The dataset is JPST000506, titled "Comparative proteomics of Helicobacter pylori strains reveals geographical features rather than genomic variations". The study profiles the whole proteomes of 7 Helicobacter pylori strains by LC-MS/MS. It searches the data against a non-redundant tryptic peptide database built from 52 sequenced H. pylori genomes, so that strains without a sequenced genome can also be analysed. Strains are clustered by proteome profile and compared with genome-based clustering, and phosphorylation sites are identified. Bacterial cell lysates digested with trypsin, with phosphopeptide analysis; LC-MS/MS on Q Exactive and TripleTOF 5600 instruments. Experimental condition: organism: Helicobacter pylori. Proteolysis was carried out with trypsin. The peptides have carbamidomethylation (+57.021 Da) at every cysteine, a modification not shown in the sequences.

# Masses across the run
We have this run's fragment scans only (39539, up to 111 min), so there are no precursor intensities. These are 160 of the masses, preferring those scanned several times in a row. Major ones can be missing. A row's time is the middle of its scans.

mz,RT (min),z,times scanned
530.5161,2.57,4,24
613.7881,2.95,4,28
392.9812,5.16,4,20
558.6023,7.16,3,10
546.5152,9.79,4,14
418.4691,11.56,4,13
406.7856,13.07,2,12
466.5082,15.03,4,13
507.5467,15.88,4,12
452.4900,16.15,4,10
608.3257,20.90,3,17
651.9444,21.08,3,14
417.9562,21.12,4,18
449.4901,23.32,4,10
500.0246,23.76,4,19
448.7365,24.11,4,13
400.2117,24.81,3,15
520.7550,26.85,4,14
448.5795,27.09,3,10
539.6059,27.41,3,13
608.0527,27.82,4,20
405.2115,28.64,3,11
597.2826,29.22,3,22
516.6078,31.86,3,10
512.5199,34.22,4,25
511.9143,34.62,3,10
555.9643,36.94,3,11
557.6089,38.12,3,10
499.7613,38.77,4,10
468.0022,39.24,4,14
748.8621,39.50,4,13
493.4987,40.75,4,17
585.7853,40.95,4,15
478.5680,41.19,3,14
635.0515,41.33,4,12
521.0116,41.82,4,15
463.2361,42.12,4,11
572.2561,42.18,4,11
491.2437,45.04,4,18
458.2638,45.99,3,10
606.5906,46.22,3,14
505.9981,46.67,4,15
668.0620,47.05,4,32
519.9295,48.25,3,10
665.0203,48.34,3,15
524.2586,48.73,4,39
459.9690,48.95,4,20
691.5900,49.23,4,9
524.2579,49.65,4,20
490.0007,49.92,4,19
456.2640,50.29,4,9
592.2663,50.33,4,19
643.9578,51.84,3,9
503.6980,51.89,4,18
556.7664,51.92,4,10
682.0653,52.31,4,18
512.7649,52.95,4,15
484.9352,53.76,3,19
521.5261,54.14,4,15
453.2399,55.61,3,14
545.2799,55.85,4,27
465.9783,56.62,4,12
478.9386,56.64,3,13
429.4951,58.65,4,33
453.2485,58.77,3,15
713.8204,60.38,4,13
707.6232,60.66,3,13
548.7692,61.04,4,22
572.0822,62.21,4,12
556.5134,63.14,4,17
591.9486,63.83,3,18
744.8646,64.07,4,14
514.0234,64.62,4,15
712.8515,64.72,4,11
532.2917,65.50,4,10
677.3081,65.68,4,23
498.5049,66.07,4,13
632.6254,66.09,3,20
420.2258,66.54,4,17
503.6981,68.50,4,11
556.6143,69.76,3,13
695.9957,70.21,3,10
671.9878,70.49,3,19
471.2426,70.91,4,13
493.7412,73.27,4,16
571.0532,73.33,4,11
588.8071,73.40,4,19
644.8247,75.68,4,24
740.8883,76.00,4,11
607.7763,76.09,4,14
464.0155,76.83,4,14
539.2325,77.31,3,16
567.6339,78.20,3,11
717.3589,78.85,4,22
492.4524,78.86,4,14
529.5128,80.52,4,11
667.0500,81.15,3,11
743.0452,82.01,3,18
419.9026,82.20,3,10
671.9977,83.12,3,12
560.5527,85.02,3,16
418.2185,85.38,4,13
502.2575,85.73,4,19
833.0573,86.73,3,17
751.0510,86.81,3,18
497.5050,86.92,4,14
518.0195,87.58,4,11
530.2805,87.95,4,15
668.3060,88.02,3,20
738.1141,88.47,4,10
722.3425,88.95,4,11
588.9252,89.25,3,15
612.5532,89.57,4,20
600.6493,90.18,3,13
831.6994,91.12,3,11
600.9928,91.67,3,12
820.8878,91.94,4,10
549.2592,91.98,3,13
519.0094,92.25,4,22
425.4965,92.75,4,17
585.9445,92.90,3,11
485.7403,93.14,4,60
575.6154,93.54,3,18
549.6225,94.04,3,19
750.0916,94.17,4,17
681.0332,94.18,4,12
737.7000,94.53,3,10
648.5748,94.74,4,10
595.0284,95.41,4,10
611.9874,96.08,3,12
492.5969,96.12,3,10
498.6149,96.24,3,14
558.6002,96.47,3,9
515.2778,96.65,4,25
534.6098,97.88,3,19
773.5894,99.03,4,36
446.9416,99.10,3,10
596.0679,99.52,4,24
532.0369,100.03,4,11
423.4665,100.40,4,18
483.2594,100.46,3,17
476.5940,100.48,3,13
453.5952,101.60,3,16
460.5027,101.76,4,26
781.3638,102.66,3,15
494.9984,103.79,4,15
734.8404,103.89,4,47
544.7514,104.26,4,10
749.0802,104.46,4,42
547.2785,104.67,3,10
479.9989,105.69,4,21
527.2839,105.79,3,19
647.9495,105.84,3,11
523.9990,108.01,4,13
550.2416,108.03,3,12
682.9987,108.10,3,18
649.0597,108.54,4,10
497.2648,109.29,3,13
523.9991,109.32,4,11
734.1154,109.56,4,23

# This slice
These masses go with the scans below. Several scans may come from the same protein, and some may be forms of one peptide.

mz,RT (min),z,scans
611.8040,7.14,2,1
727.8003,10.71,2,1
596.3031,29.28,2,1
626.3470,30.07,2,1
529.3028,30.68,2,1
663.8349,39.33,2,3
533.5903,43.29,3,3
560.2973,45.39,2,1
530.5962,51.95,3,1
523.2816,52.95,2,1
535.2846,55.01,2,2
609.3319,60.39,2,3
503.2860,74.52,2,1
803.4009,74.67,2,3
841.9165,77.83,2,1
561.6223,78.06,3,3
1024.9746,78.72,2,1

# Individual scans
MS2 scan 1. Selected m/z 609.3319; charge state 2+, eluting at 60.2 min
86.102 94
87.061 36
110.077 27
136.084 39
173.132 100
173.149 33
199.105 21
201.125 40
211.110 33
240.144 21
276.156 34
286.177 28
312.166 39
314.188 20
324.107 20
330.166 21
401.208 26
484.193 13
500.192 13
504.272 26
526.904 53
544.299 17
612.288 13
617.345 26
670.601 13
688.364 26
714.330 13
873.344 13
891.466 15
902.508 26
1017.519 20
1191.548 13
Peak identities: 276.156 is y2 +EK | 504.272 is y4 +EV | 617.345 is y5 +I | 688.364 is y6 +A | 902.508 is y8 +TL | 1017.519 is y9 +D | 201.125 is b2 +SL | 173.132 is a2 | 286.177 is internal TLA | 330.166 is internal LDT
Interpretation: SLDTLAIEVEK
Probability: 99%
Source protein: 4-(cytidine 5'-diphospho)-2-C-methyl-D-erythritol kinase (F7218_03245, A0A7K1NZP8)

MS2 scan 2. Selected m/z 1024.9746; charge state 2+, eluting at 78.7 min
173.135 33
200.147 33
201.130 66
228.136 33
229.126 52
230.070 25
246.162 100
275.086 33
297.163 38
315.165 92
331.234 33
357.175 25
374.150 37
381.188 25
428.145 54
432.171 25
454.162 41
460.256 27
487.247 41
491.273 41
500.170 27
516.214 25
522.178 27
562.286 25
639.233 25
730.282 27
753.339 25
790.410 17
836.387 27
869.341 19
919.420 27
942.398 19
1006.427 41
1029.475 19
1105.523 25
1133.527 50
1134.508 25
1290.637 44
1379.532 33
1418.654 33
Peak identities: 331.234 is y3 +ALK | 491.273 is y4 +C | 562.286 is y5 +A | 790.410 is y7 +NN | 919.420 is y8 +E | 1006.427 is y9 +S | 1105.523 is y10 +V | 201.130 is b2 +SL | 315.165 is b3 +N | 297.163 is b3-H2O | 173.135 is a2 | 357.175 is internal NIE | 374.150 is internal CNV
Interpretation: SLNIELCNVSENNACALK
Probability: 99%
Source protein: ABC transporter permease (HK440_00315, A0AAE7AQY8)

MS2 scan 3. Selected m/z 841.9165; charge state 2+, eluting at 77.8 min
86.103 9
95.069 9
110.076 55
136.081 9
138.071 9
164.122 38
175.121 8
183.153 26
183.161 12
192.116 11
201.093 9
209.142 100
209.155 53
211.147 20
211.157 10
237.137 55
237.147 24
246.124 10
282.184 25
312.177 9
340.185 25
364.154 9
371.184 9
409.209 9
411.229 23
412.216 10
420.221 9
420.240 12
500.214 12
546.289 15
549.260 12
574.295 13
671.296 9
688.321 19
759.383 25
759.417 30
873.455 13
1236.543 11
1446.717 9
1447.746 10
Peak identities: 420.221 is y3 +CIK | 549.260 is y4 +E | 759.417 is y6 +PL | 873.455 is y7 +N | 1446.717 is y12 | 237.137 is b2 +HV | 574.295 is y9-H2O^2 | 209.142 is a2 | 282.184 is internal PIA | 340.185 is internal PLE | 364.154 is internal AEY | 411.229 is internal PIAE | 500.214 is internal PLEC | 688.321 is internal PIAEYN
Interpretation: HVPIAEYNPLECIK
Probability: 90%
Source protein: UDP-N-acetylglucosamine 4,6-dehydratase (inverting) (pseB, O25511)

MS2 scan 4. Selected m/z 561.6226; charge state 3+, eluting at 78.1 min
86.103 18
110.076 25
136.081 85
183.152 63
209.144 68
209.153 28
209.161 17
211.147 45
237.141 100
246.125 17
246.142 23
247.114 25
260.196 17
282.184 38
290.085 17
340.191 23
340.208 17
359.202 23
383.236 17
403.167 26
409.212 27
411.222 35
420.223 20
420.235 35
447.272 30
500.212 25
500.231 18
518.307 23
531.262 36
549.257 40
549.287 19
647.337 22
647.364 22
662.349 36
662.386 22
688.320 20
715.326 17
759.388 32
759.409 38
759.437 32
Same neutral mass as scan 3, at another charge and at about the same time. Recurring here: scan 3's b2, y3, y4 and y6.
Peak identities: 260.196 is y2 +IK | 420.223 is y3 +C | 549.257 is y4 +E | 662.349 is y5 +L | 759.409 is y6 +P | 237.141 is b2 +HV | 447.272 is b4 +PI | 518.307 is b5 +A | 647.364 is b6 +E | 531.262 is y4-H2O | 110.076 is a1 | 209.144 is a2 | 282.184 is internal PIA | 340.191 is internal PLE | 403.167 is internal LEC | 411.222 is internal PIAE | 500.212 is internal PLEC | 688.320 is internal PIAEYN
Interpretation: HVPIAEYNPLECIK
Probability: 99%
Source protein: UDP-N-acetylglucosamine 4,6-dehydratase (inverting) (pseB, O25511)

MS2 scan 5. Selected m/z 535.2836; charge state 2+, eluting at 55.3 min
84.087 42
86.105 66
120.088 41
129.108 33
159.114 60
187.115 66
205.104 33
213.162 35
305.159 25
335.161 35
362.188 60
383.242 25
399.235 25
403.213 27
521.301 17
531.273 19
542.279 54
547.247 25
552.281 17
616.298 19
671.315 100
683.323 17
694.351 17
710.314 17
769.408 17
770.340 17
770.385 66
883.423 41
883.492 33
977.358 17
Peak identities: 542.279 is y4 | 671.315 is y5 +E | 770.385 is y6 +V | 883.492 is y7 +L | 187.115 is b2 +SV | 305.159 is y2-NH3 | 362.188 is y3-NH3 | 159.114 is a2 | 213.162 is internal VL
Interpretation: SVLVEYGFR
Probability: 99%
Source protein: UvrABC system protein B (uvrB, P94846)

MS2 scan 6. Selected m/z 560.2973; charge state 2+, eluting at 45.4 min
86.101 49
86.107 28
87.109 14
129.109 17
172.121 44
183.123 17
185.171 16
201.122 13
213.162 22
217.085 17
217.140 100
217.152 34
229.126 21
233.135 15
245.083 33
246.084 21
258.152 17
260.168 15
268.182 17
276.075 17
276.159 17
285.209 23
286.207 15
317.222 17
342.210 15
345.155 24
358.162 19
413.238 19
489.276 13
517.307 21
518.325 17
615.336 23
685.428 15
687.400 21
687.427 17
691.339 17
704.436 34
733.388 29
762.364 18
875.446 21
Peak identities: 317.222 is y3 +GLK | 691.339 is y6 +CDV | 762.364 is y7 +A | 875.446 is y8 +L | 217.140 is a2
Interpretation: MILACDVGLK
Probability: 90%
Source protein: Putative pre-16S rRNA nuclease (DD751_02040, A0A496H8H1) (or a close relative)

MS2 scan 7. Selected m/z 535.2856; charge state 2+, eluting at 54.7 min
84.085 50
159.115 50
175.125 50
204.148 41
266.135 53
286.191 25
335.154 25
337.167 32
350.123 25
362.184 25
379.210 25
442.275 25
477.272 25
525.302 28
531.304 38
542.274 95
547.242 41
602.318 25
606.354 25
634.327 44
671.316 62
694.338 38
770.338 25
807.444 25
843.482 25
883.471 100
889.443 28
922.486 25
Peak identities: 379.210 is y3 +GFR | 542.274 is y4 +Y | 671.316 is y5 +E | 883.471 is y7 +LV | 362.184 is y3-NH3 | 159.115 is a2
Interpretation: SVLVEYGFR
Probability: 99%
Source protein: UvrABC system protein B (uvrB, P94846)

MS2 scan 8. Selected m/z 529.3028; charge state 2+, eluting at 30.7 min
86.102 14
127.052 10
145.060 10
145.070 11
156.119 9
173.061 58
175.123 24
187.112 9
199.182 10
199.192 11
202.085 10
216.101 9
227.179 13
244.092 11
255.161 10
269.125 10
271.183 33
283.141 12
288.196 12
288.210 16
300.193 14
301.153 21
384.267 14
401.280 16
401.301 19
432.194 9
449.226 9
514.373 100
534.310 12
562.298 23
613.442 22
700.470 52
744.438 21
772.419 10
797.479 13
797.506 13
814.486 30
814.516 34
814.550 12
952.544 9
Peak identities: 175.123 is y1 +R | 288.196 is y2 +L | 401.280 is y3 +I | 514.373 is y4 +L | 613.442 is y5 +V | 700.470 is y6 +S | 814.516 is y7 +N | 173.061 is b2 +DG | 244.092 is b3 +A | 271.183 is y2-NH3 | 384.267 is y3-NH3 | 797.479 is y7-NH3 | 145.060 is a2 | 216.101 is a3 | 187.112 is internal SV | 199.182 is internal LI-CO | 202.085 is internal NS | 227.179 is internal LI | 283.141 is internal NSV-H2O | 300.193 is internal SVL | 301.153 is internal NSV
Interpretation: DGANSVLILR
Probability: 99%
Source protein: ABC transporter permease (HK440_00315, A0AAE7AQY8)

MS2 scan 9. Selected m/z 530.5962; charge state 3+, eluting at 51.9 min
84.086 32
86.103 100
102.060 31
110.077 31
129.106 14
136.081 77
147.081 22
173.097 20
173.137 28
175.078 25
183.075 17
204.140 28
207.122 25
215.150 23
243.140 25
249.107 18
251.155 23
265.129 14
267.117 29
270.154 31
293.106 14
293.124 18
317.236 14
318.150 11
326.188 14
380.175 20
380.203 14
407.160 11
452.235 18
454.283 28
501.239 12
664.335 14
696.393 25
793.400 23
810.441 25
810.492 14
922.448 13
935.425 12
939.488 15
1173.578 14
Peak identities: 204.140 is y2 +GK | 454.283 is y4 +HL | 696.393 is y6 +LE | 810.441 is y7 +N | 939.488 is y8 +E | 1173.578 is y10 +AY | 175.078 is b2 +SS | 793.400 is y7-NH3 | 922.448 is y8-NH3 | 270.154 is b3-H2O | 147.081 is a2 | 407.160 is internal YEN
Interpretation: SSIEAYENLEHLGK
Probability: 99%
Source protein: Putative pre-16S rRNA nuclease (DD751_02040, A0A496H8H1)

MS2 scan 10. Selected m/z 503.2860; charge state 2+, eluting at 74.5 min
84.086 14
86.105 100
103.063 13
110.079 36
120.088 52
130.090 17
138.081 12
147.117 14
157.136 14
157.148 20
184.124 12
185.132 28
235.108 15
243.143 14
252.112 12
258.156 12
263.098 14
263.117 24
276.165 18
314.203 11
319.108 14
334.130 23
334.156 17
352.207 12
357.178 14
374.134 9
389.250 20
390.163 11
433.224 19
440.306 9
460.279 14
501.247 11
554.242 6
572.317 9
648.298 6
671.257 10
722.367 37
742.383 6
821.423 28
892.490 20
Peak identities: 147.117 is y1 +K | 276.165 is y2 +E | 389.250 is y3 +L | 460.279 is y4 +A | 722.367 is y6 +FD | 821.423 is y7 +V | 892.490 is y8 +A | 185.132 is b2 +IA | 130.090 is y1-NH3 | 258.156 is y2-H2O | 157.136 is a2
Interpretation: IAVFDALEK
Probability: 99%
Source protein: UvrABC system protein B (uvrB, P94846)

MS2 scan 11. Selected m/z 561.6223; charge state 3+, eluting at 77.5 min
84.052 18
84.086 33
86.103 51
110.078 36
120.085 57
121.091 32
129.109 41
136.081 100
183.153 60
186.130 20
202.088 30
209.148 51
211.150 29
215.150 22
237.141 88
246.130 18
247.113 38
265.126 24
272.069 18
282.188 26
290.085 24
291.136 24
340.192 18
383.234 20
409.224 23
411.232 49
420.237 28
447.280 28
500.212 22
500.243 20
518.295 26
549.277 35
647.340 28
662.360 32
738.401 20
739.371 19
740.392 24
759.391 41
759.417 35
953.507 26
Same precursor as scan 4. Shared peaks include that scan's b2, b4, b5, y5 and y6.
Peak identities: 420.237 is y3 +CIK | 549.277 is y4 +E | 662.360 is y5 +L | 759.417 is y6 +P | 237.141 is b2 +HV | 447.280 is b4 +PI | 518.295 is b5 +A | 647.340 is b6 +E | 209.148 is a2 | 282.188 is internal PIA | 340.192 is internal PLE | 411.232 is internal PIAE
Interpretation: HVPIAEYNPLECIK
Probability: 99%
Source protein: UDP-N-acetylglucosamine 4,6-dehydratase (inverting) (pseB, O25511)

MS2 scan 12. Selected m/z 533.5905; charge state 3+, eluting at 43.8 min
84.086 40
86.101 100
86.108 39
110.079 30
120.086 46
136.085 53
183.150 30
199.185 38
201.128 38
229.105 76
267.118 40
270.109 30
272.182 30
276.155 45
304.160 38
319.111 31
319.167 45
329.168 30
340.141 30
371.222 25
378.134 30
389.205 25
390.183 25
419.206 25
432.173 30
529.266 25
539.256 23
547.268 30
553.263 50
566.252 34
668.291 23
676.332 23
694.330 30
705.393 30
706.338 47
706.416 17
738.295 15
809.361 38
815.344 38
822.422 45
Peak identities: -
Interpretation: unassigned

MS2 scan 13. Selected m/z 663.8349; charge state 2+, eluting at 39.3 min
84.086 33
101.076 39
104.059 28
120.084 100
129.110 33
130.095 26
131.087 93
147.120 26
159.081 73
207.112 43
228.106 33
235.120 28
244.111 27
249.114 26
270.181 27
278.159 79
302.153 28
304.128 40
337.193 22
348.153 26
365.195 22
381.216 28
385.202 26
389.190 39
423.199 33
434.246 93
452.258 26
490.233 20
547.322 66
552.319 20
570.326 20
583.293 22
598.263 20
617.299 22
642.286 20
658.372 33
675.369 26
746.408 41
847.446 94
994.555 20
Peak identities: 278.159 is y2 +MK | 434.246 is y4 +GV | 547.322 is y5 +I | 675.369 is y6 +Q | 746.408 is y7 +A | 847.446 is y8 +T | 994.555 is y9 +F | 159.081 is b2 +SA | 658.372 is y6-NH3 | 365.195 is y7-NH3^2 | 228.106 is b3-H2O | 270.181 is internal IGV
Interpretation: SASSFTAQIGVMK
Probability: 99%
Source protein: ABC transporter permease (HK440_00315, A0AAE7AQY8)

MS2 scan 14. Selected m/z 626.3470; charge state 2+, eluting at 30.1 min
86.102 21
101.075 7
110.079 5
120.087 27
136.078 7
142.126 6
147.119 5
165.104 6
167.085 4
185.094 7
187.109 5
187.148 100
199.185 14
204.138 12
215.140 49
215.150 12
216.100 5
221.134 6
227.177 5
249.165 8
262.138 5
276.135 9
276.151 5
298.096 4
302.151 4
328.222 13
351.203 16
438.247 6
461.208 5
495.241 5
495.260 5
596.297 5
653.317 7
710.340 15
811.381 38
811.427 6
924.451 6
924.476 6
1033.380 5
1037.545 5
Peak identities: 204.138 is y2 +GK | 351.203 is y3 +F | 438.247 is y4 +S | 495.260 is y5 +G | 596.297 is y6 +T | 653.317 is y7 +G | 710.340 is y8 +G | 811.381 is y9 +T | 924.476 is y10 +I | 1037.545 is y11 +L | 215.140 is b2 +TI | 328.222 is b3 +L | 187.109 is y2-NH3 | 187.148 is a2 | 216.100 is internal TGG | 227.177 is internal IL
Interpretation: TILITGGTGSFGK
Probability: 99%
Source protein: UDP-N-acetylglucosamine 4,6-dehydratase (inverting) (pseB, O25511)

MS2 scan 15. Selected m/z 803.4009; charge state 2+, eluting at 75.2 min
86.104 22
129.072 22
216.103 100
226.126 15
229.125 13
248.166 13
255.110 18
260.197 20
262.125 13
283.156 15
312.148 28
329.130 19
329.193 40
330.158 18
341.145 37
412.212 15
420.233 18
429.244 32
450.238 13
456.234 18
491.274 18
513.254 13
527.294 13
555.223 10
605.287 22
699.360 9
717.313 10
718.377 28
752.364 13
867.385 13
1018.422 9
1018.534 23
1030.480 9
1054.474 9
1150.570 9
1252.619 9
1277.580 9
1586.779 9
Peak identities: 260.197 is y2 +LK | 420.233 is y3 +C | 491.274 is y4 +A | 605.287 is y5 +N | 718.377 is y6 +I | 1018.534 is y9 +SNV | 216.103 is b2 +TN | 329.193 is b3 +I | 312.148 is b3-NH3
Interpretation: TNIMGASNVINACLK
Probability: 99%
Source protein: UDP-N-acetylglucosamine 4,6-dehydratase (inverting) (pseB, O25511)

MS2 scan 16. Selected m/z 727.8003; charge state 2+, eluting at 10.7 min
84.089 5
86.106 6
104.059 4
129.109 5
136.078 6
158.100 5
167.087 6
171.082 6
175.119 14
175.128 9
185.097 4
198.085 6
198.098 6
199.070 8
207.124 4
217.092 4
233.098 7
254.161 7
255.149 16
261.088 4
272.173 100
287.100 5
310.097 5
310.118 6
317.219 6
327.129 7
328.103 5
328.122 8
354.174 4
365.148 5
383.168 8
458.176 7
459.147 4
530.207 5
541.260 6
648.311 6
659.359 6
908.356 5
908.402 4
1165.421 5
Peak identities: 175.119 is y1 +R | 272.173 is y2 +P | 648.311 is y5 +FND | 908.402 is y7 +ME | 254.161 is y2-H2O | 255.149 is y2-NH3 | 198.085 is b2-H2O | 199.070 is b2-NH3 | 327.129 is b3-H2O | 328.122 is b3-NH3 | 458.176 is b4-H2O | 459.147 is b4-NH3 | 530.207 is b5-NH3 | 1165.421 is b10-H2O | 233.098 is internal EM-CO | 261.088 is internal EM
Interpretation: QSEMAMEFNDPR
Probability: 90%
Source protein: UDP-N-acetylglucosamine 4,6-dehydratase (inverting) (pseB, O25511)

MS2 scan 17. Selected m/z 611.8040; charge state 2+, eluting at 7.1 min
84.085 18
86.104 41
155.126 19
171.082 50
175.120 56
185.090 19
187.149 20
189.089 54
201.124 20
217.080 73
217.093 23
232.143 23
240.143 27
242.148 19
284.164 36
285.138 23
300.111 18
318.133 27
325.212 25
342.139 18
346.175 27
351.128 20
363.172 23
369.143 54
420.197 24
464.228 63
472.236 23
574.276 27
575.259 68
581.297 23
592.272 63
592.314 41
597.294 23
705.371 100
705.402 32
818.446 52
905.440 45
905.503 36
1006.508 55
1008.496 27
Peak identities: 175.120 is y1 +R | 232.143 is y2 +G | 363.172 is y3 +M | 464.228 is y4 +T | 592.272 is y5 +Q | 705.371 is y6 +I | 818.446 is y7 +L | 905.503 is y8 +S | 1006.508 is y9 +T | 217.080 is b2 +SE | 318.133 is b3 +T | 574.276 is y5-H2O | 575.259 is y5-NH3 | 300.111 is b3-H2O | 189.089 is a2 | 201.124 is internal SL | 242.148 is internal IQ
Interpretation: SETSLIQTMGR
Probability: 99%
Source protein: UvrABC system protein B (uvrB, P94846)

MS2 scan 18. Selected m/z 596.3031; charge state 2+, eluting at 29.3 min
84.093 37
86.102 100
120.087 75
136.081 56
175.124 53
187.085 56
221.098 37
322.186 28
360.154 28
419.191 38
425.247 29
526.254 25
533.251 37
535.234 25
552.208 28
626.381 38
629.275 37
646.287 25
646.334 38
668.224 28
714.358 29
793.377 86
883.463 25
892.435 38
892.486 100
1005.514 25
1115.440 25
Peak identities: 175.124 is y1 +R | 419.191 is y3 +ED | 533.251 is y4 +N | 646.334 is y5 +I | 793.377 is y6 +F | 892.435 is y7 +V | 1005.514 is y8 +I | 629.275 is y5-NH3
Interpretation: GEIVFINEDR
Probability: 99%
Source protein: Putative pre-16S rRNA nuclease (DD751_02040, A0A496H8H1)

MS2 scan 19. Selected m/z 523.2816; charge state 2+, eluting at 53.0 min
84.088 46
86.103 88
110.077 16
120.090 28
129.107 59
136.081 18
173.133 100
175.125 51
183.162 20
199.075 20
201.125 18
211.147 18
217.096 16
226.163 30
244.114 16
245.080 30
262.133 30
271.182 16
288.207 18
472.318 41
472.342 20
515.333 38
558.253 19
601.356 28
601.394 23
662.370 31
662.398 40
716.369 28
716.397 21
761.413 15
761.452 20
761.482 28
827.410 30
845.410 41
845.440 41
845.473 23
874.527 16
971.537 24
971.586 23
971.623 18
Peak identities: 175.125 is y1 +R | 288.207 is y2 +L | 472.318 is y4 +LA | 601.356 is y5 +E | 716.397 is y6 +D | 845.440 is y7 +E | 201.125 is b2 +SI | 271.182 is y2-NH3 | 827.410 is y7-H2O | 173.133 is a2
Interpretation: SIEDELALR
Probability: 99%
Source protein: UvrABC system protein B (uvrB, P94846)

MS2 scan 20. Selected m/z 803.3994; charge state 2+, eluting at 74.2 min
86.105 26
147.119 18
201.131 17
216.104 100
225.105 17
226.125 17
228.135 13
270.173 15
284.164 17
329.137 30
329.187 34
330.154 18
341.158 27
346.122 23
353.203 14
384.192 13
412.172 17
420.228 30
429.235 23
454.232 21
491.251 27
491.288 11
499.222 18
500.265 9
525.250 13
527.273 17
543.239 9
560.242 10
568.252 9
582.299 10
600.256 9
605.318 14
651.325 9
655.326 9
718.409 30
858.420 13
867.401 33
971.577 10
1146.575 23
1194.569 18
The same precursor as scan 15. Shared peaks include scan 15's b2, b3 and y3.
Peak identities: 147.119 is y1 +K | 420.228 is y3 +CL | 491.251 is y4 +A | 605.318 is y5 +N | 718.409 is y6 +I | 1146.575 is y11 | 216.104 is b2 +TN | 329.187 is b3 +I | 499.222 is b5-H2O | 346.122 is internal NAC
Interpretation: TNIMGASNVINACLK
Probability: 99%
Source protein: UDP-N-acetylglucosamine 4,6-dehydratase (inverting) (pseB, O25511)

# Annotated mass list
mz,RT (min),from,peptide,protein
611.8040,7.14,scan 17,SETSLIQTMGR,uvrB
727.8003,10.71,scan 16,QSEMAMEFNDPR,pseB
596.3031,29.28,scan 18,GEIVFINEDR,Putative pre-16S rRNA nuclease (A0A496H8H1)
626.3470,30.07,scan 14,TILITGGTGSFGK,pseB
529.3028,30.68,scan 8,DGANSVLILR,ABC transporter permease (A0AAE7AQY8)
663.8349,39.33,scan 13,SASSFTAQIGVMK,ABC transporter permease (A0AAE7AQY8)
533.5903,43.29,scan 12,unknown,-
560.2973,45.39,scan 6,MILACDVGLK,Putative pre-16S rRNA nuclease (A0A496H8H1) (or a close relative)
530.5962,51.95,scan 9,SSIEAYENLEHLGK,Putative pre-16S rRNA nuclease (A0A496H8H1)
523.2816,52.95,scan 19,SIEDELALR,uvrB
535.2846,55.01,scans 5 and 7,SVLVEYGFR,uvrB
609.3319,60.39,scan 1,SLDTLAIEVEK,4-(cytidine 5'-diphospho)-2-C-methyl-D-erythritol kinase (A0A7K1NZP8)
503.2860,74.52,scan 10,IAVFDALEK,uvrB
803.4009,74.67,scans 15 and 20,TNIMGASNVINACLK,pseB
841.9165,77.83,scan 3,HVPIAEYNPLECIK,pseB
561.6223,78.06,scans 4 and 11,HVPIAEYNPLECIK,pseB
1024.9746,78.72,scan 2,SLNIELCNVSENNACALK,ABC transporter permease (A0AAE7AQY8)

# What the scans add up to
- Scans 2, 8 and 13: 3 peptides of ABC transporter permease (HK440_00315, A0AAE7AQY8). These scans cover residues 14-23, 75-92 and 228-240 of its 377 residues.
- Scans 3, 4, 11, 14, 15, 16 and 20: 4 peptides of UDP-N-acetylglucosamine 4,6-dehydratase (inverting) (pseB, O25511). These scans cover residues 12-24, 49-60 and 92-120 of its 333 residues.
- Scans 5, 7, 10, 17 and 19: 4 peptides of UvrABC system protein B (uvrB, P94846). These scans cover residues 223-231, 261-269, 361-369 and 533-543 of its 658 residues.
- Scans 6, 9 and 18: 3 peptides of Putative pre-16S rRNA nuclease (DD751_02040, A0A496H8H1). These scans cover residues 1-10 and 79-102 of its 134 residues. 1 of the peptides could also come from a close relative.